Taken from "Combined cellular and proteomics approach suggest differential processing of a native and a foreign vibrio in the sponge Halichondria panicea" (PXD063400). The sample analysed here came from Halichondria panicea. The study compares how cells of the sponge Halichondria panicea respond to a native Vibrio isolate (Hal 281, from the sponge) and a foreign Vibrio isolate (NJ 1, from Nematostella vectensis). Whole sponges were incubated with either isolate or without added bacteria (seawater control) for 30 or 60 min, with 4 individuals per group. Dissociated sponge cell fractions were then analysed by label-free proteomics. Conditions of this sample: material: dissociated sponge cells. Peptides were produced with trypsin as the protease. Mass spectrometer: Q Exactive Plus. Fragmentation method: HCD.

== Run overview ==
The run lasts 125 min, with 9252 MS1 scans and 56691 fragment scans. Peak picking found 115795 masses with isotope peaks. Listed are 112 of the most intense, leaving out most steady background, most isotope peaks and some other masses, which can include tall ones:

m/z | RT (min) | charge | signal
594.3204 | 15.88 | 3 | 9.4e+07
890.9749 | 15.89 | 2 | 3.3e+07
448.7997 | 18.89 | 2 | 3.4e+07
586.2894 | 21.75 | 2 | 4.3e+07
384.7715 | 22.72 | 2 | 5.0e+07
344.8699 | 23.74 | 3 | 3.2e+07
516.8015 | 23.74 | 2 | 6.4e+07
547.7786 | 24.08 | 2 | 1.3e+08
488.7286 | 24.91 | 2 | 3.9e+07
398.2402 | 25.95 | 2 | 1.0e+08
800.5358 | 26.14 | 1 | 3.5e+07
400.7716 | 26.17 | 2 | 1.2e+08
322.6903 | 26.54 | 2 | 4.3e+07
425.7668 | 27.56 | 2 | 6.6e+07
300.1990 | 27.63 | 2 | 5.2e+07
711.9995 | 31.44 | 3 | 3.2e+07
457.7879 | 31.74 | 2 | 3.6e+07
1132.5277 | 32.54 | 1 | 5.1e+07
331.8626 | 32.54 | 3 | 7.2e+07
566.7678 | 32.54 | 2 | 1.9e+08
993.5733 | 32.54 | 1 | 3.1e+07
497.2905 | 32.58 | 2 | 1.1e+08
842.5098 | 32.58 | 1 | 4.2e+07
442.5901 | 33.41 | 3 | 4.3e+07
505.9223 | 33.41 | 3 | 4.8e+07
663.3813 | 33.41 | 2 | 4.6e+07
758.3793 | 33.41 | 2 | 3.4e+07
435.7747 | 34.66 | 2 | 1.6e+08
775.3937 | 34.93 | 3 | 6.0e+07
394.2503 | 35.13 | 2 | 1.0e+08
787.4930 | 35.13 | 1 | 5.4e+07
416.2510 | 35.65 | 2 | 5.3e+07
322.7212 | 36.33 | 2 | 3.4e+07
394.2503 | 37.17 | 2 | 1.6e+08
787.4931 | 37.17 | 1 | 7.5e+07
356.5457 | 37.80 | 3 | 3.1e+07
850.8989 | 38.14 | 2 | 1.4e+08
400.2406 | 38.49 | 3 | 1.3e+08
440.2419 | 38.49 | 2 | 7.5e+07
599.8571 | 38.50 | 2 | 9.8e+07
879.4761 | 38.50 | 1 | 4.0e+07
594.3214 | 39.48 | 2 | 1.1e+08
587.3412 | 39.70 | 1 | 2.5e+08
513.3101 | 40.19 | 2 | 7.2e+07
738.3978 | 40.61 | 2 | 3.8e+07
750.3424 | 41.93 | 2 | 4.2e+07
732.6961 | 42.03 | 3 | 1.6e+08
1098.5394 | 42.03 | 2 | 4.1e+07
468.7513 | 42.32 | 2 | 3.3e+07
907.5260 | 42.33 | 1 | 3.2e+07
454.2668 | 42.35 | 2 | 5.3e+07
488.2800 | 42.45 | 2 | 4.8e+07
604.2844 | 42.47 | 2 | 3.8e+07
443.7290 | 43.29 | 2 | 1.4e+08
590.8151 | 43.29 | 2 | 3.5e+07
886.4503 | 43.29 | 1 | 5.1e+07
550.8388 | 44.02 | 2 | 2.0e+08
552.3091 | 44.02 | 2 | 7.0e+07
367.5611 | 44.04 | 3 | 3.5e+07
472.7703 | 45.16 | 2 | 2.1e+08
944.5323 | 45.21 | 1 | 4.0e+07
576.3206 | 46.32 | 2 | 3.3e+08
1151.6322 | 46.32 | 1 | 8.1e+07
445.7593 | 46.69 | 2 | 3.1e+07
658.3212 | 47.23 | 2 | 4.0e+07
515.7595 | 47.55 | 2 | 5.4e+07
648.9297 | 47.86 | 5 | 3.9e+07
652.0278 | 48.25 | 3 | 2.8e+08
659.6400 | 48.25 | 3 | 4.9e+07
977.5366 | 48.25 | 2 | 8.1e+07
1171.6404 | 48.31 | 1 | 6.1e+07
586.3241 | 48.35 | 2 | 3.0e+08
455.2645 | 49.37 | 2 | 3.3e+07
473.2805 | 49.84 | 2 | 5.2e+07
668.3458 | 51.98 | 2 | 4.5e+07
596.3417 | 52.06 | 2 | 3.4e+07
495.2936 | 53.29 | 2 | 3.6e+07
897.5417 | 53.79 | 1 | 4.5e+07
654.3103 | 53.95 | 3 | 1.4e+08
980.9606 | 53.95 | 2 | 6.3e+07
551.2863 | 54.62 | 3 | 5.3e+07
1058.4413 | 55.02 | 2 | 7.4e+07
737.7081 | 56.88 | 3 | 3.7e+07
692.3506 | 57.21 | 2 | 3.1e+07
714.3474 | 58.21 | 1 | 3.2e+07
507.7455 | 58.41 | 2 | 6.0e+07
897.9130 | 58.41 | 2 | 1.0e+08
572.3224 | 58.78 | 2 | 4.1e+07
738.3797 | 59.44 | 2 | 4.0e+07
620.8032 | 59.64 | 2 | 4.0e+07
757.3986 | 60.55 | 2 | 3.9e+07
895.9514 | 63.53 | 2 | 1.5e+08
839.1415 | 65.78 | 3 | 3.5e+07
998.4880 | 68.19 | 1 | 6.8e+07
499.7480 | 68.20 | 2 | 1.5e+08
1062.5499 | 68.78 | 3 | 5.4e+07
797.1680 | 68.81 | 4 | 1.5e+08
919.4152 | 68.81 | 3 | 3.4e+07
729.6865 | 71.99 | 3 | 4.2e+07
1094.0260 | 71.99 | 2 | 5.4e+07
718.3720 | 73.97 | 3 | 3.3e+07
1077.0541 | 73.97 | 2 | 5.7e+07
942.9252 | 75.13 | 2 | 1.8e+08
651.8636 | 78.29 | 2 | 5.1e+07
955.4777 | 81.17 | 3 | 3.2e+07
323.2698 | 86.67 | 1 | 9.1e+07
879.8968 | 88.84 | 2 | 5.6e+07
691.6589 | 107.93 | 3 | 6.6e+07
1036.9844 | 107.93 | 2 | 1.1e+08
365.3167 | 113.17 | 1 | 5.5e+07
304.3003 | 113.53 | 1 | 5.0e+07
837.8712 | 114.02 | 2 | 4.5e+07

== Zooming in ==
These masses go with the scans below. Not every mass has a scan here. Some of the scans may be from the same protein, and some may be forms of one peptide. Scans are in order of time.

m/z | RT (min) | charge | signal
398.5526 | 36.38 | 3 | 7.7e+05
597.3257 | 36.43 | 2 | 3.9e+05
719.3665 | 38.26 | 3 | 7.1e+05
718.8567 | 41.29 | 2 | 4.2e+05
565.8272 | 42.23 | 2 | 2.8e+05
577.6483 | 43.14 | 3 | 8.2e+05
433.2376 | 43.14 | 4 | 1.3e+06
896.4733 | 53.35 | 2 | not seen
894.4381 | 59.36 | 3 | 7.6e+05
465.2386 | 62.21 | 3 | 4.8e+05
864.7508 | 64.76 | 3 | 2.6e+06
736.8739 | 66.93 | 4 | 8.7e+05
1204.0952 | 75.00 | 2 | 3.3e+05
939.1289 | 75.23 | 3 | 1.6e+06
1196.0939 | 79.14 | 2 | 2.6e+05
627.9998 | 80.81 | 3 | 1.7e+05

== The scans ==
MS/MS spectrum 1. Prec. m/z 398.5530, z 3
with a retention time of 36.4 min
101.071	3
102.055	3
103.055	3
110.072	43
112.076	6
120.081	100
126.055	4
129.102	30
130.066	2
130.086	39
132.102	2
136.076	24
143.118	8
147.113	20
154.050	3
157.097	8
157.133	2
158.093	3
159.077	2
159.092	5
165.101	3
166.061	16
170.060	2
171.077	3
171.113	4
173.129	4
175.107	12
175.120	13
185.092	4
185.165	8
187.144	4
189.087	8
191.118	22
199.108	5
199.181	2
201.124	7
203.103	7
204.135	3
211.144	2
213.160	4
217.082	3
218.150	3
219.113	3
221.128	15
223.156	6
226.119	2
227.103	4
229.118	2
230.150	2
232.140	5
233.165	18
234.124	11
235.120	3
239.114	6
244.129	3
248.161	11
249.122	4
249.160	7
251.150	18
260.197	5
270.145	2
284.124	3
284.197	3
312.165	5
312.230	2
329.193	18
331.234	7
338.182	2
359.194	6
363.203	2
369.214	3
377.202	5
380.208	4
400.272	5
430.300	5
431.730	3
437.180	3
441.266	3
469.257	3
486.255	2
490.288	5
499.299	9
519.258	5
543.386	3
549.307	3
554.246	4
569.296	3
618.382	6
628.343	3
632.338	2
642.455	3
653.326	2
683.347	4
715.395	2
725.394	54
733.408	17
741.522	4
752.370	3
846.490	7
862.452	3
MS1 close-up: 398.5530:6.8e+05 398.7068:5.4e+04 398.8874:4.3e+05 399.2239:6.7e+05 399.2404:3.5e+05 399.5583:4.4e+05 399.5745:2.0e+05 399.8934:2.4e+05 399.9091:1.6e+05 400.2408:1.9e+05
Best hit: AFIHPEGLPGR
Estimated confidence: 99%
Not ruled out: none close
Ion assignments:
y(1): 175.120
y(2): 232.140
y(3): 329.193
y(3)++: 165.101
y(5): 499.299
y(6): 628.343
y(7): 725.394
y(7)++: 363.203
y(8): 862.452
y(8)++: 431.730
b(2): 219.113
b(4): 469.257
b(7): 752.370
y(1)-NH3: 158.093
y(3)-NH3: 312.165
a(2): 191.118
int PEG: 284.124
E immonium: 102.055
H immonium: 110.072
F immonium: 120.081

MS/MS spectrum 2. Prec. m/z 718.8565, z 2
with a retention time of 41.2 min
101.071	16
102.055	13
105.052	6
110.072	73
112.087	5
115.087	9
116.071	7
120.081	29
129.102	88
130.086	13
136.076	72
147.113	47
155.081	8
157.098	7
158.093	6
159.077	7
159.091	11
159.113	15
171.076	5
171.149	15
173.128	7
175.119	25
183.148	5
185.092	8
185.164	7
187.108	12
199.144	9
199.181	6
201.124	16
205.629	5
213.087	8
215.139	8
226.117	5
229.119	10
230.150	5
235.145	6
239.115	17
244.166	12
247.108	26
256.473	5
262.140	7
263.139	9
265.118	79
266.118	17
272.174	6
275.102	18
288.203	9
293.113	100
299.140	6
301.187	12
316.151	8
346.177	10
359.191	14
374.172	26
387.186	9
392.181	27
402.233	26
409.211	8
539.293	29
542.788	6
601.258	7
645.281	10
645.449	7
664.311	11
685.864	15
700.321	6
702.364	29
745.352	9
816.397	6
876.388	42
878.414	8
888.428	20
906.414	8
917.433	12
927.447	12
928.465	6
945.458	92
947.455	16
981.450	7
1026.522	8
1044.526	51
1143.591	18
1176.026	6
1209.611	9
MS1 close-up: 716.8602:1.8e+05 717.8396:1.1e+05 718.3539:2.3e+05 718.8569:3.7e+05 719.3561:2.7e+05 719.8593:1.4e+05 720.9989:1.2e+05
Best hit: EYVVGWYHTGPK with an M+1 precursor
Estimated confidence: 99%
Not ruled out: none close
Ion assignments:
y(1): 147.113
y(2): 244.166
y(3): 301.187
y(4): 402.233
y(5): 539.293
y(7): 888.428
y(8): 945.458
y(9): 1044.526
y(10): 1143.591
b(2): 293.113
b(3): 392.181
y(1)-H2O: 129.102
y(1)-NH3: 130.086
y(8)-H2O: 927.447
y(9)-H2O: 1026.522
b(2)-H2O: 275.102
b(3)-H2O: 374.172
a(1): 102.055
a(2): 265.118
int GP: 155.081
int VG: 157.098
int TG: 159.077
int VV-CO: 171.149
int VV: 199.144
int YV-CO: 235.145
int HT: 239.115
int YV: 263.139
H immonium: 110.072
Y immonium: 136.076
W immonium: 159.091

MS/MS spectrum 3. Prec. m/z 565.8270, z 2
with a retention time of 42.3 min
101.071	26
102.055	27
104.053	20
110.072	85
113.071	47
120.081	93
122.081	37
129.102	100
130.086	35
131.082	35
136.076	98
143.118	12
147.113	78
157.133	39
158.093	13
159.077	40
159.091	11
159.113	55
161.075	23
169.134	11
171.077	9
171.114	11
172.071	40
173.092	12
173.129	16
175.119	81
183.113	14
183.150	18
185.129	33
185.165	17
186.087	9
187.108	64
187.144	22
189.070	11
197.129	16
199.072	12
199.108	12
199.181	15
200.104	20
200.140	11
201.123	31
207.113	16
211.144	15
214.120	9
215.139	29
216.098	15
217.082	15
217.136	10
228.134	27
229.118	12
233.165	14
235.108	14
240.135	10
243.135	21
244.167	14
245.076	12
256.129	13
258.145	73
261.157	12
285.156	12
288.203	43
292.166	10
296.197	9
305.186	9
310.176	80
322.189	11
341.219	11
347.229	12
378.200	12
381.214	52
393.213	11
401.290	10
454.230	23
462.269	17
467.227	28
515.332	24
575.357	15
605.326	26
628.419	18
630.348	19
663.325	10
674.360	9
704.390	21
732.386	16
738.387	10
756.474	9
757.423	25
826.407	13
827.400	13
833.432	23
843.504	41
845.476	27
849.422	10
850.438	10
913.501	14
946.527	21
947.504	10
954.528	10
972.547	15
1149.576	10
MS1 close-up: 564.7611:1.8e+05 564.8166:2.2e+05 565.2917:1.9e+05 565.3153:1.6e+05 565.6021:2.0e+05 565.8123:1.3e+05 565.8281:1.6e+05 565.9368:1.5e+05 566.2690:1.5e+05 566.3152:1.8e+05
Best hit: ALLEVVQSGSK
Estimated confidence: 90%
Not ruled out: none close
Ion assignments:
y(1): 147.113
y(4): 378.200
y(6): 605.326
y(7): 704.390
y(8): 833.432
y(9): 946.527
b(2): 185.129
y(1)-H2O: 129.102
y(1)-NH3: 130.086
a(2): 157.133
Q immonium: 101.071
E immonium: 102.055

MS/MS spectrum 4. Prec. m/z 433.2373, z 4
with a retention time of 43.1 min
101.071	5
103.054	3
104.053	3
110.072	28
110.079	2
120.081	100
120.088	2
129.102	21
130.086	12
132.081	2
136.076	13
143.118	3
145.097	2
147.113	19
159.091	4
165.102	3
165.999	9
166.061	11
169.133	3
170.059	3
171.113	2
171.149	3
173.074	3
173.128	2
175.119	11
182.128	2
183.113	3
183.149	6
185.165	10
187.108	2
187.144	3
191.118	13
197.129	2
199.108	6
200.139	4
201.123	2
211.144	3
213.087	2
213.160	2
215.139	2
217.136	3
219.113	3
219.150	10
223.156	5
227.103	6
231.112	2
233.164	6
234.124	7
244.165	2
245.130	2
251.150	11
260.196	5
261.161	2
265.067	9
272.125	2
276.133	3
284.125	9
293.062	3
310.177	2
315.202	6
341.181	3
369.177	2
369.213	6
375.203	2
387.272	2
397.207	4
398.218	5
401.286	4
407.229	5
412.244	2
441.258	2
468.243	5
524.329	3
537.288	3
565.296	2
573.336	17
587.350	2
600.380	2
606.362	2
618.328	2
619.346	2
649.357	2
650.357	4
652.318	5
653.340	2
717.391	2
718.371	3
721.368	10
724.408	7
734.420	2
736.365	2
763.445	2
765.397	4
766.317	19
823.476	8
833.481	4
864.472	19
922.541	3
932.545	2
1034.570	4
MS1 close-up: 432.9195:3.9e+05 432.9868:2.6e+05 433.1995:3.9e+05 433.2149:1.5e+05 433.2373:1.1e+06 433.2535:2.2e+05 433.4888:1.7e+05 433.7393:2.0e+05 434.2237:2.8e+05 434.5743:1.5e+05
Best hit: AFIHPEGLPGRPYFK with an M+1 precursor
Estimated confidence: 35%
Not ruled out: other (65%)
Ion assignments:
y(1): 147.113
y(7): 864.472
y(9): 1034.570
b(2): 219.113
b(13)++: 718.371
y(1)-H2O: 129.102
y(1)-NH3: 130.086
a(2): 191.118
int PEG: 284.125
int PEGL: 397.207
int FIH: 398.218
H immonium: 110.072
F immonium: 120.081
Y immonium: 136.076

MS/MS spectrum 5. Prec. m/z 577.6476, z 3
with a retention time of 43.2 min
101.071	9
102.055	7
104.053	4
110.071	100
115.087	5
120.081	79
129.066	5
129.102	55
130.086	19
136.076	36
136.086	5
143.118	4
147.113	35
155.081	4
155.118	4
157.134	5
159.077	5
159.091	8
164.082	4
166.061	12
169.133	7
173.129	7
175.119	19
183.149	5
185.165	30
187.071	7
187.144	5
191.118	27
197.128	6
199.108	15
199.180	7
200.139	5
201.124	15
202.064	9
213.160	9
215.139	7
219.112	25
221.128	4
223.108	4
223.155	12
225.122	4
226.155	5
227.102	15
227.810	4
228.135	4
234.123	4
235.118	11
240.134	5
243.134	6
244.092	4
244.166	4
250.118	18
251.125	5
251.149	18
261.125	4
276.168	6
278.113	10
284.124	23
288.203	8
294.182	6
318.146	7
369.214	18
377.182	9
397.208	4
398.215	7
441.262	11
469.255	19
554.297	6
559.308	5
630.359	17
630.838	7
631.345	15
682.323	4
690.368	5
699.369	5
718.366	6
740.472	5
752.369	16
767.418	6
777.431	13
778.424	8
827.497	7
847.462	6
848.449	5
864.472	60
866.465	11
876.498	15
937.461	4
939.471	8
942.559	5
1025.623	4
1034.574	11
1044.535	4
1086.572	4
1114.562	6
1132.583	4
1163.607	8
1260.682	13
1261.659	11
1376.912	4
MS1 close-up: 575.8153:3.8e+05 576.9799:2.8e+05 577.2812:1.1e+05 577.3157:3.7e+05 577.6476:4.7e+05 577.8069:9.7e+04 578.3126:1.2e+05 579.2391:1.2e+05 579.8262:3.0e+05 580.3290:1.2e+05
Best hit: AFIHPEGLPGRPYFK with an M+2 precursor
Estimated confidence: 99%
Not ruled out: none close
Ion assignments:
y(1): 147.113
y(2): 294.182
y(4): 554.297
y(6): 767.418
y(7): 864.472
y(9): 1034.574
y(10): 1163.607
y(11): 1260.682
y(11)++: 630.838
y(12)++: 699.369
b(2): 219.112
b(4): 469.255
b(7): 752.369
y(1)-H2O: 129.102
y(1)-NH3: 130.086
y(2)-H2O: 276.168
y(12)-H2O++: 690.368
a(2): 191.118
a(4): 441.262
int PG: 155.081
int EG-CO: 159.077
int EG: 187.071
int PE-CO: 199.108
int IH-CO: 223.155
int PE: 227.102
int HP: 235.118
int IH: 251.149
int PY: 261.125
int PEG: 284.124
int PEGL: 397.208
int FIH: 398.215
int PGRPYF: 718.366
E immonium: 102.055
H immonium: 110.071
F immonium: 120.081
Y immonium: 136.076
y(11)++ 13C: 631.345

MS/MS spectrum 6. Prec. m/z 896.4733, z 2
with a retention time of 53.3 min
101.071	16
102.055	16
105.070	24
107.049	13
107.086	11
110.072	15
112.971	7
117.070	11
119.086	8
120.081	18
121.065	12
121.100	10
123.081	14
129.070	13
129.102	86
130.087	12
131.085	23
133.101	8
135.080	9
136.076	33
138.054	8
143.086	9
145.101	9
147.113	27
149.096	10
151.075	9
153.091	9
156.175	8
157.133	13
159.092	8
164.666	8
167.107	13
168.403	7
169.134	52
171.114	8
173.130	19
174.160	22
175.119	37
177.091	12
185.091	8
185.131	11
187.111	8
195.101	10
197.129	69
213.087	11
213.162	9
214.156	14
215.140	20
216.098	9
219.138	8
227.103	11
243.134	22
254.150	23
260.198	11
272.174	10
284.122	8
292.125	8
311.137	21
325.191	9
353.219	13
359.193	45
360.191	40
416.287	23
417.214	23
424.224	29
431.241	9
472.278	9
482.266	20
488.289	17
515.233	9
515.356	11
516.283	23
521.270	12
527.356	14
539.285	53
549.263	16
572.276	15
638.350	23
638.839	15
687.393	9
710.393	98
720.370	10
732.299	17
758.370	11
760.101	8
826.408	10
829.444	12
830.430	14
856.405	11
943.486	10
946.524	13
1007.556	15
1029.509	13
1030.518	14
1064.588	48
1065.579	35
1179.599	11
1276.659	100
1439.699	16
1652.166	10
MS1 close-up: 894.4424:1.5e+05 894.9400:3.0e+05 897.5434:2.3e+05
Best hit: GVPVYPDGPSLPPGGVQR
Estimated confidence: 99%
Not ruled out: none close
Ion assignments:
y(1): 175.119
y(7): 710.393
y(10): 1007.556
y(11): 1064.588
y(13)++: 638.839
y(14)++: 720.370
b(3): 254.150
b(4): 353.219
b(5): 516.283
b(12): 1179.599
b(13): 1276.659
a(2): 129.102
a(5): 488.289
int PVY: 360.191
int PVYPD: 572.276
Q immonium: 101.071
Y immonium: 136.076

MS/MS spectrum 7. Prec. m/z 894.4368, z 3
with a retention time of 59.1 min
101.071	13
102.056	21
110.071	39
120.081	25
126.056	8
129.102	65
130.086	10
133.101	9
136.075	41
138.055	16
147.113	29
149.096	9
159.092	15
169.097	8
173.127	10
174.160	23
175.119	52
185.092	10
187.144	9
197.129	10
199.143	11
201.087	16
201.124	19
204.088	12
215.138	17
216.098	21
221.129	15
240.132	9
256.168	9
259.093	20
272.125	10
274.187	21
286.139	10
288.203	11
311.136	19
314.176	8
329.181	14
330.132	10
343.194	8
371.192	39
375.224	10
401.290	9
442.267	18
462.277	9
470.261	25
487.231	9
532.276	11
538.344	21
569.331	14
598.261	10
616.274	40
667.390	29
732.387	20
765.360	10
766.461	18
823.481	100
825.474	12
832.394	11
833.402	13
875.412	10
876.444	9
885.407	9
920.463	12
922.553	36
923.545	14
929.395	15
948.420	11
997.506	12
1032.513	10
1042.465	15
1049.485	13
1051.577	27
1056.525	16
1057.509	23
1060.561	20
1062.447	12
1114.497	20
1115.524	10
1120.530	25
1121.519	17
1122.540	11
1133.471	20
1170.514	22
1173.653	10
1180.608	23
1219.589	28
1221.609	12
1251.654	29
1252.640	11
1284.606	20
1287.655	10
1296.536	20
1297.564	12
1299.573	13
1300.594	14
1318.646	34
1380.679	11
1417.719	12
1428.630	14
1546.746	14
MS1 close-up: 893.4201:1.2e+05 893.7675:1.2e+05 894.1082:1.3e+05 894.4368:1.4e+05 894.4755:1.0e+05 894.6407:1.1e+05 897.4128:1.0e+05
Best hit: TFEHTPSEIGAEEAEEVGVEHLLR with an M+2 precursor
Estimated confidence: 99%
Not ruled out: none close
Ion assignments:
y(1): 175.119
y(2): 288.203
y(3): 401.290
y(4): 538.344
y(5): 667.390
y(6): 766.461
y(7): 823.481
y(8): 922.553
y(9): 1051.577
y(11): 1251.654
y(19)++: 1032.513
b(5): 616.274
b(8): 929.395
b(9): 1042.465
b(12): 1299.573
b(13): 1428.630
y(6)-NH3++: 375.224
b(5)-H2O: 598.261
b(18)-H2O++: 948.420
a(2): 221.129
int VGV: 256.168
int TPS: 286.139
int AEE: 330.132
int EIGA: 371.192
E immonium: 102.056
H immonium: 110.071
F immonium: 120.081

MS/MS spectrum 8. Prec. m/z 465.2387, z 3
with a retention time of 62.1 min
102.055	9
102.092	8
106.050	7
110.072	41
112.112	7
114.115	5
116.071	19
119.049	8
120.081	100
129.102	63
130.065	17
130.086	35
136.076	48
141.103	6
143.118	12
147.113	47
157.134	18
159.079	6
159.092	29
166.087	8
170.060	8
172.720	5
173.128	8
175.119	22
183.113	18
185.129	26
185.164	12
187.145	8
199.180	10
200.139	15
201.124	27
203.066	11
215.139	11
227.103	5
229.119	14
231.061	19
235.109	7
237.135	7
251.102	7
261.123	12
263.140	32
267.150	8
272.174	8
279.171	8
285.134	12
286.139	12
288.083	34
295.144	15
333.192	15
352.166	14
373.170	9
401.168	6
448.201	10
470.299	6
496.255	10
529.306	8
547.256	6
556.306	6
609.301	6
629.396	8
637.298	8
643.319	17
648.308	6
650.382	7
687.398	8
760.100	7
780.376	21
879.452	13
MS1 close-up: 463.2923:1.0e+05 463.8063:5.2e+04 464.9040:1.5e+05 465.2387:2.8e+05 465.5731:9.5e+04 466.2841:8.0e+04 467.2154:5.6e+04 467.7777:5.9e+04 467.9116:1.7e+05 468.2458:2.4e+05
Best hit: LDDGLVHFYWK with an M+1 precursor
Estimated confidence: 99%
Not ruled out: none close
Ion assignments:
y(1): 147.113
y(2): 333.192
y(3): 496.255
y(4): 643.319
y(5): 780.376
y(6): 879.452
b(2): 229.119
b(4): 401.168
y(1)-H2O: 129.102
y(1)-NH3: 130.086
a(2): 201.124
a(4): 373.170
int DGL: 286.139
int DDG: 288.083
int HFY: 448.201
H immonium: 110.072
F immonium: 120.081
Y immonium: 136.076
W immonium: 159.092

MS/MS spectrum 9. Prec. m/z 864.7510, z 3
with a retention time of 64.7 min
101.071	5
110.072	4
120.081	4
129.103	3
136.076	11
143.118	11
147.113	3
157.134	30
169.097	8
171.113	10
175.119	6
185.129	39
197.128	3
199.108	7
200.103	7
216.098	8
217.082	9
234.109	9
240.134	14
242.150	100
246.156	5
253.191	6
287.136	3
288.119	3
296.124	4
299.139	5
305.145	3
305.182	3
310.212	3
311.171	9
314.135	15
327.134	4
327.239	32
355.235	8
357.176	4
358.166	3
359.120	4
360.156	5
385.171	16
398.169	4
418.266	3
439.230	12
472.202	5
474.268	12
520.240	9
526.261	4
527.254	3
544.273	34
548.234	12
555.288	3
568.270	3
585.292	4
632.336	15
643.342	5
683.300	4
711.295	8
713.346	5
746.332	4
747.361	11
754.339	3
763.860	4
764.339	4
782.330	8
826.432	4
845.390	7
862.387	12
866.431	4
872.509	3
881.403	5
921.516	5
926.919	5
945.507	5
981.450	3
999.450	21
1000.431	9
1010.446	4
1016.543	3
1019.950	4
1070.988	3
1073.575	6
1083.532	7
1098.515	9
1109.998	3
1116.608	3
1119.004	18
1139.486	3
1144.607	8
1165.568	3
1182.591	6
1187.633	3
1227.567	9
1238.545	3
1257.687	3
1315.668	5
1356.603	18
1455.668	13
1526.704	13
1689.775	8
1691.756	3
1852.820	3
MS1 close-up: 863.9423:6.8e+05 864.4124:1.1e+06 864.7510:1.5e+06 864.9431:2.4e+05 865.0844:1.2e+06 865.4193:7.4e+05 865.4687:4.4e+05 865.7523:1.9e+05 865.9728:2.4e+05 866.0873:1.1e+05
Best hit: ALGLPTDAYYAVEEVHDDGTPTTR with an M+1 precursor
Estimated confidence: 99%
Not ruled out: none close
Ion assignments:
y(1): 175.119
y(4): 474.268
y(6): 632.336
y(7): 747.361
y(8): 862.387
y(9): 999.450
y(10): 1098.515
y(11): 1227.567
y(12): 1356.603
y(13): 1455.668
y(14): 1526.704
y(14)++: 763.860
y(15): 1689.775
y(15)++: 845.390
y(16): 1852.820
y(16)++: 926.919
y(18)++: 1019.950
y(20)++: 1119.004
b(2): 185.129
b(3): 242.150
b(4): 355.235
y(9)-H2O: 981.450
y(20)-H2O++: 1109.998
a(2): 157.134
a(4): 327.239
int LG-CO: 143.118
int LG: 171.113
int PT: 199.108
int TD: 217.082
int TDA: 288.119
int PTD-H2O: 296.124
int YY-CO: 299.139
int PTD: 314.135
int YY: 327.134
int GTPT: 357.176
int PTDA: 385.171
int AYY: 398.169
int PTDAY: 548.234
int PTDAYY: 711.295
H immonium: 110.072
Y immonium: 136.076

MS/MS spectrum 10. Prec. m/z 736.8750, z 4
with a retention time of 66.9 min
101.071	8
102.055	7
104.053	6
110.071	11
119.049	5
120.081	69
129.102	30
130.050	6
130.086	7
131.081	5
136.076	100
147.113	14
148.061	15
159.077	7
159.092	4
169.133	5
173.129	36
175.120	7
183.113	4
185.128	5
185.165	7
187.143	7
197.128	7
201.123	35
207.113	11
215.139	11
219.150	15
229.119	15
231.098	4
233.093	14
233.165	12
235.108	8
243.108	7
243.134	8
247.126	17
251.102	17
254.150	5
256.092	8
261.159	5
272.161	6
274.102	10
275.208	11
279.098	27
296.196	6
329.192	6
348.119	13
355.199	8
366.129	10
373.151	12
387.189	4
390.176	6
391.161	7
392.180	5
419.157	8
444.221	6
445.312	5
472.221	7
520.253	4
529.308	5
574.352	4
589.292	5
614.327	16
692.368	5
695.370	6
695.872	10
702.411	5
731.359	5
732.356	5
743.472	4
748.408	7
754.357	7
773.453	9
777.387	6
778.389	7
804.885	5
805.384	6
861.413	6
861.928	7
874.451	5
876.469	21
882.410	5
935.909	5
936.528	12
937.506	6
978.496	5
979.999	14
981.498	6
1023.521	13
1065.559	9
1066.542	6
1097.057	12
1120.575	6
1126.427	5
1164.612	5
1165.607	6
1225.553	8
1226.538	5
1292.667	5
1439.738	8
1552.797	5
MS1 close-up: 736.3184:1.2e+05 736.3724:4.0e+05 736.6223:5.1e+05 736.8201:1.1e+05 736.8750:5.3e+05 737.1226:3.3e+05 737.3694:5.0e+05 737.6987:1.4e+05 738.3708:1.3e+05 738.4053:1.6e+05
Best hit: YDSALTVFSPDGHLFQVEYAQEAVKK with an M+2 precursor
Estimated confidence: 99%
Not ruled out: none close
Ion assignments:
y(1): 147.113
y(2): 275.208
y(4): 445.312
y(5): 574.352
y(6): 702.411
y(7): 773.453
y(8): 936.528
y(9): 1065.559
y(10): 1164.612
y(11): 1292.667
y(12): 1439.738
y(17)++: 979.999
y(18)++: 1023.521
y(19)++: 1097.057
b(2): 279.098
b(3): 366.129
y(1)-H2O: 129.102
y(1)-NH3: 130.086
b(3)-H2O: 348.119
b(4)-H2O: 419.157
b(7)-H2O: 732.356
a(2): 251.102
parent+++: 981.498
int SAL-H2O: 254.150
int DSA-H2O: 256.092
int SAL: 272.161
int DSA: 274.102
int DSAL: 387.189
int VEY: 392.180
int PDGHL: 520.253
Q immonium: 101.071
E immonium: 102.055
H immonium: 110.071
F immonium: 120.081
Y immonium: 136.076
y(10) 13C: 1165.607

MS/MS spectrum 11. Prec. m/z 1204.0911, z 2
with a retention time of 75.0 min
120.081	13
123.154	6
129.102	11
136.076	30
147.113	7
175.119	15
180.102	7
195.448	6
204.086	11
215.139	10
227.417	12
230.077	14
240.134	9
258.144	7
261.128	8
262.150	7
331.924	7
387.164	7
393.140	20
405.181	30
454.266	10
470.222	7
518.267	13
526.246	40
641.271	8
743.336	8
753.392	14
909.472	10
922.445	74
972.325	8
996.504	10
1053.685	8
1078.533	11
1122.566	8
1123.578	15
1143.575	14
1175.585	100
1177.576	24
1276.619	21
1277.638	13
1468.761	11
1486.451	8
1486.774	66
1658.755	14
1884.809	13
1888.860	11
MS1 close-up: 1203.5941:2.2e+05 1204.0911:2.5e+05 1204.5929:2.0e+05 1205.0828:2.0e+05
Best hit: GSLM(+15.99)ITEGDPLTPGVPAIDGMYR with an M+1 precursor
Estimated confidence: 99%
Not ruled out: none close
Ion assignments:
y(1): 175.119
y(4): 526.246
y(5): 641.271
y(8): 922.445
y(10): 1078.533
y(11): 1175.585
y(12): 1276.619
y(14): 1486.774
b(3): 258.144
b(4): 405.181
b(5): 518.267
y(14)-H2O: 1468.761
y(21)-H2O++: 1122.566
b(3)-H2O: 240.134
b(4)-H2O: 387.164
b(5)-CH4SO: 454.266
int IT: 215.139
int LM(+15.99): 261.128
Y immonium: 136.076

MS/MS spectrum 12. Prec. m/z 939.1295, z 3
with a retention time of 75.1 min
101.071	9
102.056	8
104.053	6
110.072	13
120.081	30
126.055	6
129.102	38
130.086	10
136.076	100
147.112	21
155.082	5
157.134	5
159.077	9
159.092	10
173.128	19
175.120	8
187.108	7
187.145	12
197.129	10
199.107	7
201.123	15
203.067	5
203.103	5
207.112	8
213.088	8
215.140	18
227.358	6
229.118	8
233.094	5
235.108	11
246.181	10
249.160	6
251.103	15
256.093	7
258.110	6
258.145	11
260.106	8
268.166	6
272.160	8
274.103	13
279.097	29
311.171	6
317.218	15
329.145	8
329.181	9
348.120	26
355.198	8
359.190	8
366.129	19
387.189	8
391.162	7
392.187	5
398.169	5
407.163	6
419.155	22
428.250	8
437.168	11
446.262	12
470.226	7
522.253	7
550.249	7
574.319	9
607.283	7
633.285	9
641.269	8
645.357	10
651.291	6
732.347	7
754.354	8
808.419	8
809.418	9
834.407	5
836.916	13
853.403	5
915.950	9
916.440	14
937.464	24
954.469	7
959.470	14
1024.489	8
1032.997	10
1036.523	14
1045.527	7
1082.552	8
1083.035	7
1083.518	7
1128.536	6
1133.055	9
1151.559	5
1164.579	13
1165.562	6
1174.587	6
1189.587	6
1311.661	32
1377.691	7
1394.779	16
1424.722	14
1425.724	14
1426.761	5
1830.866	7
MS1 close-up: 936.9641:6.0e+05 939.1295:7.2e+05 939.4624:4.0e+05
Best hit: YDSALTVFSPDGHLFQVEYAQEAVK with an M+1 precursor
Estimated confidence: 99%
Not ruled out: none close
Ion assignments:
y(1): 147.112
y(2): 246.181
y(3): 317.218
y(4): 446.262
y(5): 574.319
y(6): 645.357
y(7): 808.419
y(8): 937.464
y(9): 1036.523
y(10): 1164.579
y(11): 1311.661
y(12): 1424.722
y(16): 1830.866
y(16)++: 915.950
y(17)++: 959.470
y(18)++: 1032.997
y(19)++: 1082.552
y(20)++: 1133.055
y(21)++: 1189.587
b(2): 279.097
b(3): 366.129
b(4): 437.168
b(5): 550.249
b(6): 651.291
y(1)-H2O: 129.102
y(1)-NH3: 130.086
y(4)-H2O: 428.250
y(18)-NH3++: 1024.489
b(3)-H2O: 348.120
b(4)-H2O: 419.155
b(6)-H2O: 633.285
b(7)-H2O: 732.347
a(2): 251.103
a(5): 522.253
int SA: 159.077
int TV-CO: 173.128
int LT-CO: 187.145
int LT-H2O: 197.129
int TV: 201.123
int DS: 203.067
int FS-CO: 207.112
int PD: 213.088
int LT: 215.140
int VE: 229.118
int FS: 235.108
int DSA-H2O: 256.093
int QE: 258.110
int SAL: 272.160
int DSA: 274.103
int AQE: 329.145
int DSAL: 387.189
Q immonium: 101.071
E immonium: 102.056
H immonium: 110.072
F immonium: 120.081
Y immonium: 136.076
y(7) 13C: 809.418
y(12) 13C: 1425.724

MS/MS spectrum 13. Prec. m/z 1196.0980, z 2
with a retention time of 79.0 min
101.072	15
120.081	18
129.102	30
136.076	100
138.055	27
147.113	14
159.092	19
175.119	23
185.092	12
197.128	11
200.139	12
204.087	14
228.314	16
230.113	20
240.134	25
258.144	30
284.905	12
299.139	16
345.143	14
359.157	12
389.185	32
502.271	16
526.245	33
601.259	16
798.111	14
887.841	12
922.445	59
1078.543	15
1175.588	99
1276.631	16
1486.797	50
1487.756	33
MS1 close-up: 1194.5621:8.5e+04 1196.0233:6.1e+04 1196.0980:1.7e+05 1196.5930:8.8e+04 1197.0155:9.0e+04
Best hit: GSLMITEGDPLTPGVPAIDGMYR with an M+1 precursor
Estimated confidence: 90%
Not ruled out: none close
Ion assignments:
y(1): 175.119
y(4): 526.245
y(8): 922.445
y(10): 1078.543
y(11): 1175.588
y(12): 1276.631
y(14): 1486.797
b(3): 258.144
b(4): 389.185
b(5): 502.271
b(3)-H2O: 240.134
int VP: 197.128
Y immonium: 136.076

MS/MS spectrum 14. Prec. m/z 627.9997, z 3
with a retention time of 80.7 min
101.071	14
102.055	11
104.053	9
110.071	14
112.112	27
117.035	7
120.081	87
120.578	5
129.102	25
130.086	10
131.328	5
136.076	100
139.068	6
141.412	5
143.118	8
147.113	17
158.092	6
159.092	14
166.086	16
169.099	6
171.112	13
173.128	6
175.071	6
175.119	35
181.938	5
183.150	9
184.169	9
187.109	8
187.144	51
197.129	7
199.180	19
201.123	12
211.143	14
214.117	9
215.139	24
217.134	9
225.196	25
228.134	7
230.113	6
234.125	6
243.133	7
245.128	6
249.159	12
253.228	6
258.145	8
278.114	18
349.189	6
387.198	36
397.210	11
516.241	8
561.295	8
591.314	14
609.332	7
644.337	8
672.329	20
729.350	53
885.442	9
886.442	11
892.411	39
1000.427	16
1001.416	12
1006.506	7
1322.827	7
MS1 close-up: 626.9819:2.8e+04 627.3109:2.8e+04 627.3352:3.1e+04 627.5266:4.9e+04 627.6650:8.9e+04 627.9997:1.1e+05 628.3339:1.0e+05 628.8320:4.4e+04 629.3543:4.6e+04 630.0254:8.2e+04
Best hit: TIYNVIATIYGGVEPDR with an M+1 precursor
Estimated confidence: 99%
Not ruled out: none close
Ion assignments:
y(1): 175.119
y(3): 387.198
y(4): 516.241
y(6): 672.329
y(7): 729.350
y(8): 892.411
b(2): 215.139
b(5): 591.314
y(1)-NH3: 158.092
b(2)-H2O: 197.129
a(2): 187.144
int GGV: 214.117
int YGG: 278.114
E immonium: 102.055
Y immonium: 136.076

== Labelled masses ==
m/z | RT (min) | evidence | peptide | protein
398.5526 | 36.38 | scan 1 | AFIHPEGLPGR | Aminopeptidase NAALADL1 (A0A6C0SLC2)
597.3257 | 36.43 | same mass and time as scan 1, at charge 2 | AFIHPEGLPGR | Aminopeptidase NAALADL1 (A0A6C0SLC2)
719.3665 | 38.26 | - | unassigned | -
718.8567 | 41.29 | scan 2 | EYVVGWYHTGPK with an M+1 precursor | 26S proteasome non-ATPase regulatory subunit 7 (A0A3S8NV43)
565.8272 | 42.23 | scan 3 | ALLEVVQSGSK | Proteasome subunit alpha type (A0A3S8NUZ9)
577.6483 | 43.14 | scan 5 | AFIHPEGLPGRPYFK with an M+2 precursor | Aminopeptidase NAALADL1 (A0A6C0SLC2)
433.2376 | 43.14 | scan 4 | AFIHPEGLPGRPYFK with an M+1 precursor (only a guess) | Aminopeptidase NAALADL1 (A0A6C0SLC2), if the peptide is right
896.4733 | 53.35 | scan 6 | GVPVYPDGPSLPPGGVQR | Aminopeptidase NAALADL1 (A0A6C0SLC2)
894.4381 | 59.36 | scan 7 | TFEHTPSEIGAEEAEEVGVEHLLR with an M+2 precursor | 26S proteasome non-ATPase regulatory subunit 7 (A0A3S8NV43)
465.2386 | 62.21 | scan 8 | LDDGLVHFYWK with an M+1 precursor | Proteasomal ubiquitin receptor ADRM1 (A0A3S8NV09)
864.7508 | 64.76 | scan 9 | ALGLPTDAYYAVEEVHDDGTPTTR with an M+1 precursor | 26S proteasome non-ATPase regulatory subunit 7 (A0A3S8NV43)
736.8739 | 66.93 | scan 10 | YDSALTVFSPDGHLFQVEYAQEAVKK with an M+2 precursor | Proteasome subunit alpha type (A0A3S8NUZ9)
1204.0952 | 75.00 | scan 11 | GSLM(+15.99)ITEGDPLTPGVPAIDGMYR with an M+1 precursor | Aminopeptidase NAALADL1 (A0A6C0SLC2)
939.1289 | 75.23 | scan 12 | YDSALTVFSPDGHLFQVEYAQEAVK with an M+1 precursor | Proteasome subunit alpha type (A0A3S8NUZ9)
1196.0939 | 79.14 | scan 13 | GSLMITEGDPLTPGVPAIDGMYR with an M+1 precursor | Aminopeptidase NAALADL1 (A0A6C0SLC2)
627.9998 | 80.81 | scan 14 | TIYNVIATIYGGVEPDR with an M+1 precursor | Aminopeptidase NAALADL1 (A0A6C0SLC2)

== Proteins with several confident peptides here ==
- Scans 1, 5, 6, 11, 13 and 14: 5 peptides of Aminopeptidase NAALADL1 (A0A6C0SLC2, Halichondria panicea). These scans cover residues 282-322, 396-412 and 710-724 of its 790 residues. Scan 4 may belong here too.
- Scans 2, 7 and 9: 3 peptides of 26S proteasome non-ATPase regulatory subunit 7 (A0A3S8NV43, Halichondria panicea). These scans cover residues 90-101 and 131-178 of its 339 residues.
- Scans 3, 10 and 12: 3 peptides of Proteasome subunit alpha type (A0A3S8NUZ9, Halichondria panicea). These scans cover residues 5-30 and 196-206 of its 255 residues.